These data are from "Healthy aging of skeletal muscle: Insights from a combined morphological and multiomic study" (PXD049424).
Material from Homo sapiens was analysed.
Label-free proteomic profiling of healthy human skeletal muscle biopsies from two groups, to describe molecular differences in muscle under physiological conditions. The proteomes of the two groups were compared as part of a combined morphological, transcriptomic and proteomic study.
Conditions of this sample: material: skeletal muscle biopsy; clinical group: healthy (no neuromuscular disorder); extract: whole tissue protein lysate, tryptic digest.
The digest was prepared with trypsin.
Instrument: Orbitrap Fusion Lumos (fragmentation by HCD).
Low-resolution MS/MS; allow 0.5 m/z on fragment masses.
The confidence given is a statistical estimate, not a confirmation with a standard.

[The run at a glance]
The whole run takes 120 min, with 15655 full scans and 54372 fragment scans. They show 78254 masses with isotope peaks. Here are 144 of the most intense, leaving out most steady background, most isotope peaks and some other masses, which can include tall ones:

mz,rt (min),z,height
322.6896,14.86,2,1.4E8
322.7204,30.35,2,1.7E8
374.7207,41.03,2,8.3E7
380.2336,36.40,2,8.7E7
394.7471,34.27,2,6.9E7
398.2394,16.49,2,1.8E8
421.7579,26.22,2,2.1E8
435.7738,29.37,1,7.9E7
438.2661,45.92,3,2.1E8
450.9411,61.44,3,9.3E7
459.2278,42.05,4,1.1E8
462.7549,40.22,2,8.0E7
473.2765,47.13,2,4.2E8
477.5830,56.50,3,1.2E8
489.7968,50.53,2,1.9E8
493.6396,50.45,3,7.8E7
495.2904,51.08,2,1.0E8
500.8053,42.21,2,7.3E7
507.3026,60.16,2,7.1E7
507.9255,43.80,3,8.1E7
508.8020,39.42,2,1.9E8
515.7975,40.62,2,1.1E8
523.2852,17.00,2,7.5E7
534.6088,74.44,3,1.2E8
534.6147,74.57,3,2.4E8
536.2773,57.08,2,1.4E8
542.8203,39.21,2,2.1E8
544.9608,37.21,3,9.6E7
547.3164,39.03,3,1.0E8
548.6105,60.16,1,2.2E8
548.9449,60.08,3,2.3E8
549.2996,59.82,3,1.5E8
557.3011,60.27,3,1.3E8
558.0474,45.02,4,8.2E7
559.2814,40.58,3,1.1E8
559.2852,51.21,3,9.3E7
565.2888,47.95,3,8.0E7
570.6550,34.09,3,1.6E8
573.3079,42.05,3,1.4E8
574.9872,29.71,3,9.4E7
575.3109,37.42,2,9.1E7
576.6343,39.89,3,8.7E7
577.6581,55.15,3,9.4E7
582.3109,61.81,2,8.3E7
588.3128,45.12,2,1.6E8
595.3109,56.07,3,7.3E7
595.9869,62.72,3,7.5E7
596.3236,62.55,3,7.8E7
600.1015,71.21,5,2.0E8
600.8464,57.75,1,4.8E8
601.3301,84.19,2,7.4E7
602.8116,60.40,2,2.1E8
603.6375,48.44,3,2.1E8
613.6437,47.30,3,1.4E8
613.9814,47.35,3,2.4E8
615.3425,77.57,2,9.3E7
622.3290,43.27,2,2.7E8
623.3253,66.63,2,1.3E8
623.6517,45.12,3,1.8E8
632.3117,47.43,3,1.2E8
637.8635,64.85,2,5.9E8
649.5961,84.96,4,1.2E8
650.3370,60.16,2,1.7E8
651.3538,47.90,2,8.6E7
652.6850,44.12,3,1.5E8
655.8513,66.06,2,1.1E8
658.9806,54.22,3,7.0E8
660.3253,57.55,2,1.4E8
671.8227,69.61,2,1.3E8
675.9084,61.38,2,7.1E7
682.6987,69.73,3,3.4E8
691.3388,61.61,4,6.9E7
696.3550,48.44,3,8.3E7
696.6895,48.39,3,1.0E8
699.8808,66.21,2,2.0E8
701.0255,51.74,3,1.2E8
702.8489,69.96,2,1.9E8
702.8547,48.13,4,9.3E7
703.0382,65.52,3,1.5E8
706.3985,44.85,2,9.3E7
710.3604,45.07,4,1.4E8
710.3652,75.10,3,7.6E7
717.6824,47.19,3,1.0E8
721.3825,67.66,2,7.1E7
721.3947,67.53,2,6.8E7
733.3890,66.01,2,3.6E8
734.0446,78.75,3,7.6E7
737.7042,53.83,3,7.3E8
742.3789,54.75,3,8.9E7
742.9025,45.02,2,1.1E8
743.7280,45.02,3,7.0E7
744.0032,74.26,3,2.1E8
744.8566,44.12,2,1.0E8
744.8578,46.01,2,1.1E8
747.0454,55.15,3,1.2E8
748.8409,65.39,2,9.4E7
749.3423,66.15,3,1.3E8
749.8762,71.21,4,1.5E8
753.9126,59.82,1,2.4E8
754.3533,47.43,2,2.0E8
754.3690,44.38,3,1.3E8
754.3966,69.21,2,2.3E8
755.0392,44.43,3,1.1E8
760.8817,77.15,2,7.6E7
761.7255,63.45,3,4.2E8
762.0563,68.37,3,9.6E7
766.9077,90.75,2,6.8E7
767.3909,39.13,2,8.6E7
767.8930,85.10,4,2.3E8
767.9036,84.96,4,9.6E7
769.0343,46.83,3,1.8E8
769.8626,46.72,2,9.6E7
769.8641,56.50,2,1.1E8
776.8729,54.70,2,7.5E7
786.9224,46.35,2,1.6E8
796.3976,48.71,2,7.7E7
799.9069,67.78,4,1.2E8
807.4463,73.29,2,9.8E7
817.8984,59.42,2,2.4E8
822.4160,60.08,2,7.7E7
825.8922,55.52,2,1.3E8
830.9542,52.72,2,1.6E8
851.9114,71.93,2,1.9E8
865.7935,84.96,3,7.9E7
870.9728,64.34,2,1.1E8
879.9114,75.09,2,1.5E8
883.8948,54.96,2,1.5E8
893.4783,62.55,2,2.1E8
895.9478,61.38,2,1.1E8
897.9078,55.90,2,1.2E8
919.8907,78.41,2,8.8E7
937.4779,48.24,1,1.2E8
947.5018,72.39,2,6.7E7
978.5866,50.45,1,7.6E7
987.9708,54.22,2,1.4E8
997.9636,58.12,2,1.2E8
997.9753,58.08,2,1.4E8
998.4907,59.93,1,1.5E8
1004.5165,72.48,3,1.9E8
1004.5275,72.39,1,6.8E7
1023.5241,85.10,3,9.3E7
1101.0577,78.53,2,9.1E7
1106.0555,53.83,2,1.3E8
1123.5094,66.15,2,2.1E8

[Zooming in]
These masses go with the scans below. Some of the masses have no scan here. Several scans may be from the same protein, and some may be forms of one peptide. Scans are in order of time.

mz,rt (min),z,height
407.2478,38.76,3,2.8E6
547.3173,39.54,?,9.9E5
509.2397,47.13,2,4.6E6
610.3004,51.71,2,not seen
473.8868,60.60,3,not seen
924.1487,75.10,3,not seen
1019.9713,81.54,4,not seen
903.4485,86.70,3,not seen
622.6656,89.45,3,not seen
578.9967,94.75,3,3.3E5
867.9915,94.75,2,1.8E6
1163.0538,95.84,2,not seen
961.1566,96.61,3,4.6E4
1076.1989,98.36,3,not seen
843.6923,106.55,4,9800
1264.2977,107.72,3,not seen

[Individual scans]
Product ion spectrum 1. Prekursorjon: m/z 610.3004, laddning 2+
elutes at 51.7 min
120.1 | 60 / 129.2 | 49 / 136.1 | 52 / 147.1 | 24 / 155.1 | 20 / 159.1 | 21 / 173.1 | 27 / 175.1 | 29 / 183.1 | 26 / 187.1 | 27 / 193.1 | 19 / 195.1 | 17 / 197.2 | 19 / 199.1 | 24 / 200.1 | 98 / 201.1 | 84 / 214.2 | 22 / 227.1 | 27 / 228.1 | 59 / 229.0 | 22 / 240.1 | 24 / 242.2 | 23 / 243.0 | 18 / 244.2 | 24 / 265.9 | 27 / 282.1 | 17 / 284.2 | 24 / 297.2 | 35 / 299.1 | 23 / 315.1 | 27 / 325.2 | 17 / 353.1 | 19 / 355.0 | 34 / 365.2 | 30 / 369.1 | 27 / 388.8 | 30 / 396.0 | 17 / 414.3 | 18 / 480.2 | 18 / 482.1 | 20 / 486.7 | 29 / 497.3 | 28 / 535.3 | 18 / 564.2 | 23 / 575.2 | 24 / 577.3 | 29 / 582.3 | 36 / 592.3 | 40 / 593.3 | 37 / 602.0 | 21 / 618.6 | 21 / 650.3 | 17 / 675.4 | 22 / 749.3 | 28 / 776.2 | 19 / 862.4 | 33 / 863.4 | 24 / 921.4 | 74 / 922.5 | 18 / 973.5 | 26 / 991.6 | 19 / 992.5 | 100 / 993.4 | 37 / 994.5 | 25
Assignments: 175.1 = y1 +R | 650.3 = y5 | 749.3 = y6 +V | 921.4 = y8 +GD | 992.5 = y9 +A | 228.1 = b2 +NL | 299.1 = b3 +A | 282.1 = b3-NH3 | 200.1 = a2 | 922.5 = y8 M+1 | 993.4 = y9 M+1
Sequence: NLAGDVC[Carbamidomethyl]AIMR (prob. 0.70)
Protein: SWI/SNF complex subunit SMARCC2 (SMARCC2, Q8TAQ2), if the peptide is right

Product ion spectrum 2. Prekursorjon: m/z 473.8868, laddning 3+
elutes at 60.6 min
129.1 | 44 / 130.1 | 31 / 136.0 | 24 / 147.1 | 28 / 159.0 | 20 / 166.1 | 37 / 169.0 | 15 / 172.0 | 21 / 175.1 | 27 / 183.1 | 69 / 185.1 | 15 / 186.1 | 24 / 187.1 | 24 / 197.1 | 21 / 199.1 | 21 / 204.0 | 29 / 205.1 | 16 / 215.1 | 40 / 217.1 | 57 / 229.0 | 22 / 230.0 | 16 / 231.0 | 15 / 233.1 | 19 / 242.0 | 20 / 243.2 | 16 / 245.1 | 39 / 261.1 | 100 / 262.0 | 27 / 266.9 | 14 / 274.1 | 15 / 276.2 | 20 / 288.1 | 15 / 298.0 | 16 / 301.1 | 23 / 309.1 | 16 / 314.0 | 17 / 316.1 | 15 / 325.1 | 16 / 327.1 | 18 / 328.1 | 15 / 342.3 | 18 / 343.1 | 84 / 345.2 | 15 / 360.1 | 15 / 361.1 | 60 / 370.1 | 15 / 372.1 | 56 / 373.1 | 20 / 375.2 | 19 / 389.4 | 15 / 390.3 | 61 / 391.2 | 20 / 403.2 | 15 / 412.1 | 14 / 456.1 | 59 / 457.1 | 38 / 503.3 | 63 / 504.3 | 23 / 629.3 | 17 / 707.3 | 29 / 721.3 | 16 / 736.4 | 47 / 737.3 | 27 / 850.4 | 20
Assignments: no ion series assigned
Sequence: none found

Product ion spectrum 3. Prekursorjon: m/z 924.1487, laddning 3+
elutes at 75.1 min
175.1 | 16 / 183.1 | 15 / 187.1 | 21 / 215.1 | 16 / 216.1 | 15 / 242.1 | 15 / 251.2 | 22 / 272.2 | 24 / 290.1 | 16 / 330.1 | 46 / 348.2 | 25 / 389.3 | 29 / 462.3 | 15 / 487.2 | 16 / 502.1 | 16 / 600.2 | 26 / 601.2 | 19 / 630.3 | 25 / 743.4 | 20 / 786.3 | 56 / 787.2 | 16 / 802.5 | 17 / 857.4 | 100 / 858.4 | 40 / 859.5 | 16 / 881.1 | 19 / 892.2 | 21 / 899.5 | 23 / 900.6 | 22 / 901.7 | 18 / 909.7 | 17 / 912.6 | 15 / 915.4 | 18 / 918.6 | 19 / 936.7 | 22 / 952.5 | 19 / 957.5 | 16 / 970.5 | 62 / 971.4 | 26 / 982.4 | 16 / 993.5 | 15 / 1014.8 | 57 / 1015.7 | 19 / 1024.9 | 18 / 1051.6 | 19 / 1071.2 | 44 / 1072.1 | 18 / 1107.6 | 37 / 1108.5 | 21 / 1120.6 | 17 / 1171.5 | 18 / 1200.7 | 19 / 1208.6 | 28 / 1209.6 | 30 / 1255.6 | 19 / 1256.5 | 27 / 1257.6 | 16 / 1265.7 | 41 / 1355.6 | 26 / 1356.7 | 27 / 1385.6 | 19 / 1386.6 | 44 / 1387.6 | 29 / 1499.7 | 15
Assignments: 175.1 = y1 +R | 272.2 = y2 +P | 187.1 = y3^2+ +T | 487.2 = y4 +N | 600.2 = y5 +I | 857.4 = y7 +AW | 970.5 = y8 +L | 1107.6 = y9 +H | 1208.6 = y10 +T | 1355.6 = y11 +F | 936.7 = y16^2+ | 1014.8 = y18^2+ +GV | 1071.2 = y19^2+ +L | 1120.6 = y20^2+ +V | 242.1 = b2 +KL | 630.3 = b6 | 743.4 = b7 +L | 899.5 = b9 +GV | 1200.7 = b12 +SVD | 957.5 = b18^2+ | 993.5 = b19^2+ +A | 952.5 = y8-H2O | 786.3 = y6 or y13^2+ | 858.4 = y7 M+1 | 971.4 = y8 M+1 | 1108.5 = y9 M+1 | 1356.7 = y11 M+1
Sequence: KLGCEVLGVSVDSQFTHLAWINTPR (prob. 0.99)
Protein: Peroxiredoxin-2 (PRDX2, P32119)

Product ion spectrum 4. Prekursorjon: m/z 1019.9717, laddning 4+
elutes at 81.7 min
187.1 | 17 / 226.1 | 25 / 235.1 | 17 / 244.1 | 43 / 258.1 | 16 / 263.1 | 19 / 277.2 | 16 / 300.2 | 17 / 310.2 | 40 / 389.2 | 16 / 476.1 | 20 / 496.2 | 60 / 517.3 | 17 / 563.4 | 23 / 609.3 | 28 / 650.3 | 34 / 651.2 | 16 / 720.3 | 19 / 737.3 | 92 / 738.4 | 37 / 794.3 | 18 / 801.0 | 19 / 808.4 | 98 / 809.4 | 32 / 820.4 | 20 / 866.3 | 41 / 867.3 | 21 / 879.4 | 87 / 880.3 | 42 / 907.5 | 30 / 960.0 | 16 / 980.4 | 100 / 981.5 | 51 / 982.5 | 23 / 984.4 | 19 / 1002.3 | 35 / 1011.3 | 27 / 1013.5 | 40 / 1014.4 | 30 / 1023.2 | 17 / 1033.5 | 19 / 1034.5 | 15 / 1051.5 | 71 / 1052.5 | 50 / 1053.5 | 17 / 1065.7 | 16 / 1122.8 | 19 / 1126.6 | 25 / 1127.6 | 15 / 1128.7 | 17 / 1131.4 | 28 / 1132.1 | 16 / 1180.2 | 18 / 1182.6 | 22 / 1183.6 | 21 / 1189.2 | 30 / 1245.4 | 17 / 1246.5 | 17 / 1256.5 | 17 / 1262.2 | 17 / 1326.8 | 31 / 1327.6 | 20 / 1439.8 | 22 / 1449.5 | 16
Assignments: no ion series assigned
Sequence: unidentified

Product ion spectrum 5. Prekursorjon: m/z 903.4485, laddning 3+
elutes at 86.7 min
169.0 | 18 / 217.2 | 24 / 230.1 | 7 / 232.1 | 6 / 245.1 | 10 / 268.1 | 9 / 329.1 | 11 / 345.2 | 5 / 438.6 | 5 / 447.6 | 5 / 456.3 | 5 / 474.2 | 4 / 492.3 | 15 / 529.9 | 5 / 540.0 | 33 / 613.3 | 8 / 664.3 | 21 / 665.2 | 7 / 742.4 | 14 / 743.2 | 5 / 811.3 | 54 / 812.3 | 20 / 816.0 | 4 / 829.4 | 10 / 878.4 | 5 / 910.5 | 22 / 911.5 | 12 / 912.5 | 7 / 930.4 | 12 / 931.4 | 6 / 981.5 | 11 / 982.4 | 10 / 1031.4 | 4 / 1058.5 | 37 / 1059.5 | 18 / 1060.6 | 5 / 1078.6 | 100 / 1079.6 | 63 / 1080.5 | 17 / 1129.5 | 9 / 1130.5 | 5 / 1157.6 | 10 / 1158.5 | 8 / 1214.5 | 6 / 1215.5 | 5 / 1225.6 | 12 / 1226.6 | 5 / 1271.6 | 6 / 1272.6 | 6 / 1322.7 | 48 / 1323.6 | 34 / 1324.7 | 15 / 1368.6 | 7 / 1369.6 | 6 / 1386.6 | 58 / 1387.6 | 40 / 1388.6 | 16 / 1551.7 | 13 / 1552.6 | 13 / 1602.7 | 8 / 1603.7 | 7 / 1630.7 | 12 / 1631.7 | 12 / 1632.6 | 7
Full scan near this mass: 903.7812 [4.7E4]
Assignments: 232.1 = y2 +GR | 345.2 = y3 +L | 492.3 = y4 +F | 664.3 = y6 +GD | 811.3 = y7 +F | 910.5 = y8 +V | 981.5 = y9 +A | 1078.6 = y10 +P | 540.0 = y10^2+ | 1225.6 = y11 +F | 1322.7 = y12 +P | 1551.7 = y15 +GGD | 613.3 = b5 | 829.4 = b7 +ES | 930.4 = b8 +T | 1058.5 = b9 +Q | 529.9 = b9^2+ | 1157.6 = b10 +V | 1214.5 = b11 +G | 1271.6 = b12 +G | 1386.6 = b13 +D | 1630.7 = b15 +PF | 816.0 = b15^2+ | 474.2 = y4-H2O | 1368.6 = b13-H2O | 1129.5 = a10 | 742.4 = b6 or b14^2+ | 665.2 = y6 M+1 | 911.5 = y8 M+1 | 1059.5 = b9 M+1 | 1079.6 = y10 M+1 | 1158.5 = b10 M+1 | 1215.5 = b11 M+1 | 1226.6 = y11 M+1 | 1272.6 = b12 M+1 | 1323.6 = y12 M+1 | 1387.6 = b13 M+1 | 1552.6 = y15 M+1 | 1631.7 = b15 M+1
Sequence: EVRVEESTQVGGDPFPAVFGDFLGR (prob. 0.99)
Protein: Filamin-C (FLNC, Q14315)

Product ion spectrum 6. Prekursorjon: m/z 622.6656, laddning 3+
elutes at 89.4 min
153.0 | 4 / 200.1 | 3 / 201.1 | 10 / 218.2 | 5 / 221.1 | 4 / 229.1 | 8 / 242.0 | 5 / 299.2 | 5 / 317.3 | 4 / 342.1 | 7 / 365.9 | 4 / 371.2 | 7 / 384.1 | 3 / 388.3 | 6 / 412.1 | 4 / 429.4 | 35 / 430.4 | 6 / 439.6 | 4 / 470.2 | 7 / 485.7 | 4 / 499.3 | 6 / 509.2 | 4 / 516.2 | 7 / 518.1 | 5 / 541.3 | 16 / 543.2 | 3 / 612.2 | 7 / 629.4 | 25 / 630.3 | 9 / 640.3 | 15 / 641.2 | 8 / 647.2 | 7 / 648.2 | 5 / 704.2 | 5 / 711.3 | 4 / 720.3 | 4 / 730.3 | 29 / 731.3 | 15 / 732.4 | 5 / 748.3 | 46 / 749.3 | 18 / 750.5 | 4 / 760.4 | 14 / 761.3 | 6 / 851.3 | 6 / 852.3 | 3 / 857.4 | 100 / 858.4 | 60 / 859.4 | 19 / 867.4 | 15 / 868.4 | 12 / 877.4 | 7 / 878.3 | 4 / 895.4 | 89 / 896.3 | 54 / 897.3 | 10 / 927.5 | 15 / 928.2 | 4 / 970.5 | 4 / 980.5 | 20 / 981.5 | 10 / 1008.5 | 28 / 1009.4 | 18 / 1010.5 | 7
Assignments: 218.2 = y2 +AK | 388.3 = y4 +AV | 516.2 = y5 +Q | 629.4 = y6 +L | 760.4 = y7 +M | 857.4 = y8 +P | 429.4 = y8^2+ | 970.5 = y9 +L | 485.7 = y9^2+ | 647.2 = b5 | 748.3 = b6 +T | 895.4 = b7 +F | 1008.5 = b8 +L | 200.1 = y2-H2O | 201.1 = y2-NH3 | 299.2 = y3-H2O | 499.3 = y5-NH3 | 877.4 = b7-H2O | 720.3 = a6 | 867.4 = a7 | 980.5 = a8 | 730.3 = b6-H2O or b12-H2O^2+ | 749.3 = b6 M+1 | 761.3 = y7 M+1 | 858.4 = y8 M+1 | 896.3 = b7 M+1 | 1009.4 = b8 M+1
Sequence: RVDFETFLPMLQAVAK as its M+1 isotope (prob. 0.80)
Protein: Myosin light chain 6B (MYL6B, P14649), if the peptide is right

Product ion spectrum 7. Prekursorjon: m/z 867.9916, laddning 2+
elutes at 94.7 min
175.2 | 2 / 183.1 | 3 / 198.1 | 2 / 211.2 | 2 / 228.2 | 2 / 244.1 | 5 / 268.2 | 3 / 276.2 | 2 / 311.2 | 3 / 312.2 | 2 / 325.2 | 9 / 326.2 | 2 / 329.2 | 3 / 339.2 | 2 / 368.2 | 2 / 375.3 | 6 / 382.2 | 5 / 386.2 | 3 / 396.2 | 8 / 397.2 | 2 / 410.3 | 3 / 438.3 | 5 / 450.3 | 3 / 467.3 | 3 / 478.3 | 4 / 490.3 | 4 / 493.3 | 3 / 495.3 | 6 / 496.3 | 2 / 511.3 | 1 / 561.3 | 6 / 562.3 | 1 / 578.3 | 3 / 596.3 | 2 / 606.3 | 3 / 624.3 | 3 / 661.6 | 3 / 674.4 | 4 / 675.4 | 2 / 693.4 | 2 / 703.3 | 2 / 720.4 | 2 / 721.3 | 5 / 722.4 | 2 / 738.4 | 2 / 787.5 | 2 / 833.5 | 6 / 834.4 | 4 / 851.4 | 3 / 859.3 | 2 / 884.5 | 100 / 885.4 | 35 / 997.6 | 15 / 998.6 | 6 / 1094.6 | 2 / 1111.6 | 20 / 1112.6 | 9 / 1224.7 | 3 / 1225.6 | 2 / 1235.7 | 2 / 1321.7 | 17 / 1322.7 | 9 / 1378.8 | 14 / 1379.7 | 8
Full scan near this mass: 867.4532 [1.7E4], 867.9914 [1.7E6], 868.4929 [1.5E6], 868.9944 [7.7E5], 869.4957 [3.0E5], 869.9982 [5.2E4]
Assignments: 175.2 = y1 +R | 276.2 = y2 +T | 375.3 = y3 +V | 490.3 = y4 +D | 561.3 = y5 +A | 674.4 = y6 +L | 787.5 = y7 +L | 884.5 = y8 +P | 997.6 = y9 +I | 1111.6 = y10 +N | 1224.7 = y11 +L | 1321.7 = y12 +P | 661.6 = y12^2+ | 1378.8 = y13 +G | 244.1 = b3 +EGG | 511.3 = b6 +LGP | 624.3 = b7 +L | 738.4 = b8 +N | 851.4 = b9 +I | 339.2 = b4-H2O | 396.2 = b5-H2O | 493.3 = b6-H2O | 606.3 = b7-H2O | 720.4 = b8-H2O | 721.3 = b8-NH3 | 833.5 = b9-H2O | 329.2 = a4 | 386.2 = a5 | 397.2 = b5-H2O M+1 | 562.3 = y5 M+1 | 675.4 = y6 M+1 | 722.4 = b8-NH3 M+1 | 885.4 = y8 M+1 | 998.6 = y9 M+1 | 1112.6 = y10 M+1 | 1225.6 = y11 M+1 | 1322.7 = y12 M+1 | 1379.7 = y13 M+1
Sequence: EGGLGPLNIPLLADVTR (prob. 0.99)
Protein: Peroxiredoxin-2 (PRDX2, P32119)

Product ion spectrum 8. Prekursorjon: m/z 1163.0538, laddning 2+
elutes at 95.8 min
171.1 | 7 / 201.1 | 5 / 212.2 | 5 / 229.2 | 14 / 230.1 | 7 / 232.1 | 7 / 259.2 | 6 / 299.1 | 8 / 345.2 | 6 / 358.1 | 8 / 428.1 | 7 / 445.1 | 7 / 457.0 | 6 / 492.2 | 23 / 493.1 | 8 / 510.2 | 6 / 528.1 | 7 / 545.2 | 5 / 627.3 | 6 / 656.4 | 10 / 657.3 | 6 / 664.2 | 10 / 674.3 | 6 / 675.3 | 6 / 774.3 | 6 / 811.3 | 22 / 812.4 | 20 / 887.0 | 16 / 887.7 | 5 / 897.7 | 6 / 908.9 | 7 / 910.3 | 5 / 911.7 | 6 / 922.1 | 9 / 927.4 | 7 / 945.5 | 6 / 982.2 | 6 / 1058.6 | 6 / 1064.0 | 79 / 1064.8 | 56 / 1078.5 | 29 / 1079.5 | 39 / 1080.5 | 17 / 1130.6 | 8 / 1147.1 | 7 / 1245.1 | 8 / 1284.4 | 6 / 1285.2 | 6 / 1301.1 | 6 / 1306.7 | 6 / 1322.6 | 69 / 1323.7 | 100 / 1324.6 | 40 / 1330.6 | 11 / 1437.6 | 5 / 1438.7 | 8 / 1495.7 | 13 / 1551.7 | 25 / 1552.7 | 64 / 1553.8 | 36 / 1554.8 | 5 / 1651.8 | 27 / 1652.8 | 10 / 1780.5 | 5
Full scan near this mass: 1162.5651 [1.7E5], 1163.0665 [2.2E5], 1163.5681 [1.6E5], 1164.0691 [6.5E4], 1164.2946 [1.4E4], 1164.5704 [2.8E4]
Assignments: no ion series assigned
Sequence: no peptide assigned

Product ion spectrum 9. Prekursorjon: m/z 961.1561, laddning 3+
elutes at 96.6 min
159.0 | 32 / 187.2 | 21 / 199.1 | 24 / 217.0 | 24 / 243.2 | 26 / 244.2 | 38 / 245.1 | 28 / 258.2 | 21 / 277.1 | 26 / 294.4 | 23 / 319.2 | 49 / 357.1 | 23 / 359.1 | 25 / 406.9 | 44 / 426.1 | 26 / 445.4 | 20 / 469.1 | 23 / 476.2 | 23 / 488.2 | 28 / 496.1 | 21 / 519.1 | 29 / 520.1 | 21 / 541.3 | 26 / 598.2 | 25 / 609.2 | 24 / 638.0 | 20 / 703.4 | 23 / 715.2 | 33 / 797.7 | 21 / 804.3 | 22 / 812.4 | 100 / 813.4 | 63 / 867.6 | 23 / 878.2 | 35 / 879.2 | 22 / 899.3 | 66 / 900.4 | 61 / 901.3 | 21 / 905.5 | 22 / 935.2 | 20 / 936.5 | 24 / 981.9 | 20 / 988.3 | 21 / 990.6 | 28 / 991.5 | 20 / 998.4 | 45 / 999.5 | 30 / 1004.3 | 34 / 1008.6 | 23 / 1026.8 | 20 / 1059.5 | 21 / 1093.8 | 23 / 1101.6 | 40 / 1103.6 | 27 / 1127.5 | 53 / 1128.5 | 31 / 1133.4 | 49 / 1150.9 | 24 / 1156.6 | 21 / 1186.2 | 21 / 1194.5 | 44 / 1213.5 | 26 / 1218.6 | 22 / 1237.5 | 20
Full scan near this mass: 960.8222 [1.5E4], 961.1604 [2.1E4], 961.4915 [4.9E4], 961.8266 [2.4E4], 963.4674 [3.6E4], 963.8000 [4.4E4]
Assignments: no ion series assigned
Sequence: no confident match

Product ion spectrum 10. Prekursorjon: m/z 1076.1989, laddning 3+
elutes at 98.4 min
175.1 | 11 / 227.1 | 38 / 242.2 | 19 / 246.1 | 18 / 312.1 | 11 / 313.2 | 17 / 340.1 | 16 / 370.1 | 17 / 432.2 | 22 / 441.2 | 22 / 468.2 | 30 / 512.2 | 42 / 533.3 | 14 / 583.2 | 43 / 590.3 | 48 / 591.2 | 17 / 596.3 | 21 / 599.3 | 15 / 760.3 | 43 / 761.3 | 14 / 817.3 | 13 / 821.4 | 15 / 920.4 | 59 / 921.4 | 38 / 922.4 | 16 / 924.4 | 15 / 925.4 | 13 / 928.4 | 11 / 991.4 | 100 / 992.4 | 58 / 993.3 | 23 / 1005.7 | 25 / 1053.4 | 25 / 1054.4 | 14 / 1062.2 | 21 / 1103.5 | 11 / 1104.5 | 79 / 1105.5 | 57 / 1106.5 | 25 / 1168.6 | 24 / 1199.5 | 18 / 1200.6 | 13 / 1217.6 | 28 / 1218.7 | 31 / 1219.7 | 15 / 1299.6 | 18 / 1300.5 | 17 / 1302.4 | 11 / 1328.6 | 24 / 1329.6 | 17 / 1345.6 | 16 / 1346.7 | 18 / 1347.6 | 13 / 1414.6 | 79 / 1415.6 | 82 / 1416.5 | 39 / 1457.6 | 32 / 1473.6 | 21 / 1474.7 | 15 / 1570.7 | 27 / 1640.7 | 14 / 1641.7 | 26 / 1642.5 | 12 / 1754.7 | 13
Assignments: 175.1 = y1 +R | 246.1 = y2 +A | 432.2 = y4 +SV | 533.3 = y5 +T | 590.3 = y6 +G | 760.3 = y8 +GL | 920.4 = y9 +C[Carbamidomethyl] | 991.4 = y10 +A | 1104.5 = y11 +L | 1217.6 = y12 +L | 1345.6 = y13 +Q | 1473.6 = y14 +Q | 312.1 = b3 +LPT | 924.4 = b10 | 1053.4 = b11 +E | 1168.6 = b12 +D | 1299.6 = b13 +M | 1414.6 = b14 +D | 1640.7 = b16 +PE | 1005.7 = b19^2+ +LQQ | 1062.2 = b20^2+ +L | 1328.6 = y13-NH3 or y25-H2O^2+ | 591.2 = y6 M+1 | 761.3 = y8 M+1 | 921.4 = y9 M+1 | 992.4 = y10 M+1 | 1054.4 = b11 M+1 | 1105.5 = y11 M+1 | 1300.5 = b13 M+1 | 1415.6 = b14 M+1 | 1474.7 = y14 M+1
Sequence: LPTPGSSGNIEDMDPELQQLLAC[Carbamidomethyl]GLGTSVAR (prob. 0.99)
Protein: Xin actin-binding repeat-containing protein 1 (XIRP1, Q702N8)

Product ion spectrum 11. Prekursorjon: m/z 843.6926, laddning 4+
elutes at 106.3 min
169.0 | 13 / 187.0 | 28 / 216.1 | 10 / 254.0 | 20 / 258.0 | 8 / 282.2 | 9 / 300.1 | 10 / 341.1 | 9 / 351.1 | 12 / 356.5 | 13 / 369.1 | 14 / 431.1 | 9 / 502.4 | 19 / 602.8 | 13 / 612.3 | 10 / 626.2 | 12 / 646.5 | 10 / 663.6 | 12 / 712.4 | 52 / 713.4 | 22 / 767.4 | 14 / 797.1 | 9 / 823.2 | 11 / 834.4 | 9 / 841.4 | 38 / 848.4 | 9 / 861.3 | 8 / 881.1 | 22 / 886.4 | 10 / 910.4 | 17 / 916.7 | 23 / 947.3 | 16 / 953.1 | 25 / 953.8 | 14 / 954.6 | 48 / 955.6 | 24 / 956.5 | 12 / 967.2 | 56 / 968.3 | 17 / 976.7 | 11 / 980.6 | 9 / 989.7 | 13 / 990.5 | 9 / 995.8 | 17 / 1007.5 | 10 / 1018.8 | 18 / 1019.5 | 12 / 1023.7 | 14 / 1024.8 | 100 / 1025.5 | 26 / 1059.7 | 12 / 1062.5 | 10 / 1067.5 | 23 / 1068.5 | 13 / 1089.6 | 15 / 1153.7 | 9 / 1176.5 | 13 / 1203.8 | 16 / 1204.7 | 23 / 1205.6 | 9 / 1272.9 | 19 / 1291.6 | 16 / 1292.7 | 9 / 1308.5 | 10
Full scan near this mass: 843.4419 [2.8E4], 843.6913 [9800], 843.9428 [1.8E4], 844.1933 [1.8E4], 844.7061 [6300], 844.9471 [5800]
Assignments: 431.1 = y4 | 216.1 = y4^2+ | 502.4 = y5 +A | 712.4 = y7 +PL | 841.4 = y8 +E | 954.6 = y9 +I | 1067.5 = y10 +L | 1204.7 = y11 +H | 602.8 = y11^2+ | 1291.6 = y12 +S | 646.5 = y12^2+ | 767.4 = y14^2+ +EI | 881.1 = y16^2+ +VQ | 916.7 = y17^2+ +A | 967.2 = y18^2+ +T | 1023.7 = y19^2+ +L | 1203.8 = y22^2+ +TQM | 886.4 = y24^3+ +LH | 953.1 = y26^3+ +EA | 995.8 = y27^3+ +Q | 1024.8 = y28^3+ +S | 1062.5 = y29^3+ +I | 187.0 = b2 +EG | 300.1 = b3 +I | 663.6 = b12^2+ | 169.0 = b2-H2O | 282.2 = b3-H2O | 369.1 = b4-H2O | 1176.5 = b11-H2O | 1308.5 = b12-NH3 | 713.4 = y7 M+1 | 955.6 = y9 M+1 | 1068.5 = y10 M+1 | 1205.6 = y11 M+1 | 1292.7 = y12 M+1
Sequence: EGISQEALHTQMLTAVQEISHLIEPLANAAR as its M+1 isotope (prob. 0.85)
Protein: Talin-1 (TLN1, Q9Y490)

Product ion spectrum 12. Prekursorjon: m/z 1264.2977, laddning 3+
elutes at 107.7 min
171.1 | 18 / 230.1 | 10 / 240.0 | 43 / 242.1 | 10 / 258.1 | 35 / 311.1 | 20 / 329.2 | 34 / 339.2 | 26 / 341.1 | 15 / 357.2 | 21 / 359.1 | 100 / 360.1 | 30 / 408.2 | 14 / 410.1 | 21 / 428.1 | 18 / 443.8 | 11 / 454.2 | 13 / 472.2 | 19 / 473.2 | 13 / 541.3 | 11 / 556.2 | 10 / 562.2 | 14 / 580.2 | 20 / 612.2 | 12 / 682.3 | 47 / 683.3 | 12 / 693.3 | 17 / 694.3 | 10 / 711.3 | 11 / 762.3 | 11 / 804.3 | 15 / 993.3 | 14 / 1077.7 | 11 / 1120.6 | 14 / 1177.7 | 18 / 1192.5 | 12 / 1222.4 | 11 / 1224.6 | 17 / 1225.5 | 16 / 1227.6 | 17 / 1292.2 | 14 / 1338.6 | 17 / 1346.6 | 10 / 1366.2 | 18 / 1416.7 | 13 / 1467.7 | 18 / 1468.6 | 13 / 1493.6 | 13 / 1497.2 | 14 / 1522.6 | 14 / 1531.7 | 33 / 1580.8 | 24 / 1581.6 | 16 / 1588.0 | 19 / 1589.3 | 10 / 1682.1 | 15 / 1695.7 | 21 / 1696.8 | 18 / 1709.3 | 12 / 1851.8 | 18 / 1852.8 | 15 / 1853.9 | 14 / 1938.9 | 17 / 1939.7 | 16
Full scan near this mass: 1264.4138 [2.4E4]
Assignments: 359.1 = y3 +PDK | 472.2 = y4 +I | 682.3 = y6 +PL | 1224.6 = y11 | 1338.6 = y12 +N | 1467.7 = y13 +E | 1580.8 = y14 +L | 1695.7 = y15 +D | 1851.8 = y17 +GV | 1120.6 = y21^2+ | 1227.6 = y23^2+ +TI | 1292.2 = y24^2+ +E | 1531.7 = y28^2+ | 1588.0 = y29^2+ +L | 1682.1 = y31^2+ +ST | 171.1 = b2 +VA | 258.1 = b3 +S | 357.2 = b4 +V | 428.1 = b5 +A | 341.1 = y3-H2O | 240.0 = b3-H2O | 339.2 = b4-H2O | 711.3 = b8-H2O | 230.1 = a3 | 329.2 = a4 | 410.1 = b5-H2O or y7^2+ | 454.2 = y4-H2O or y8^2+ | 1938.9 = y18 or b19 | 360.1 = y3 M+1 | 683.3 = y6 M+1 | 1225.5 = y11 M+1 | 1468.6 = y13 M+1 | 1581.6 = y14 M+1 | 1696.8 = y15 M+1 | 1852.8 = y17 M+1
Sequence: VASVASTLETTFETISTLSGVDLENGTC[Carbamidomethyl]SHPLIPDK as its M+1 isotope (prob. 0.30); alternatively VASVASTLETTFETISTLSGVDLEN[Deamidated]GTC[Carbamidomethyl]SHPLIPDK (prob. 0.15)
Protein: Isoleucine--tRNA ligase, mitochondrial (IARS2, Q9NSE4), if the peptide is right

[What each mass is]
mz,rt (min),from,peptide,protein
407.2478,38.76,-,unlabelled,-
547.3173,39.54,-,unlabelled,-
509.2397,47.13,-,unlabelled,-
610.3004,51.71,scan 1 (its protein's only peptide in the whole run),NLAGDVC[Carbamidomethyl]AIMR (uncertain),"SMARCC2, if the peptide is right (rests on one peptide)"
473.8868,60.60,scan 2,unlabelled,-
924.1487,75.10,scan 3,KLGCEVLGVSVDSQFTHLAWINTPR,PRDX2
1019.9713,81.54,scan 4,unlabelled,-
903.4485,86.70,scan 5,EVRVEESTQVGGDPFPAVFGDFLGR,FLNC
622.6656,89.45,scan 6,RVDFETFLPMLQAVAK as its M+1 isotope (uncertain),"MYL6B, if the peptide is right"
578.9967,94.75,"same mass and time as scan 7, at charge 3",EGGLGPLNIPLLADVTR,PRDX2
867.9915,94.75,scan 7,EGGLGPLNIPLLADVTR,PRDX2
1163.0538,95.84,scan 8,unlabelled,-
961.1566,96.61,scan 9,unlabelled,-
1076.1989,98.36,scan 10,LPTPGSSGNIEDMDPELQQLLAC[Carbamidomethyl]GLGTSVAR,XIRP1
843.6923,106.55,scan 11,EGISQEALHTQMLTAVQEISHLIEPLANAAR as its M+1 isotope,TLN1
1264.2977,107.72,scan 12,VASVASTLETTFETISTLSGVDLENGTC[Carbamidomethyl]SHPLIPDK as its M+1 isotope (only a guess),"IARS2, if the peptide is right"

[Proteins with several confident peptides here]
- Scans 3 and 7: 2 peptides of Peroxiredoxin-2 (PRDX2, P32119). These scans cover residues 67-91 and 93-109 of its 198 residues.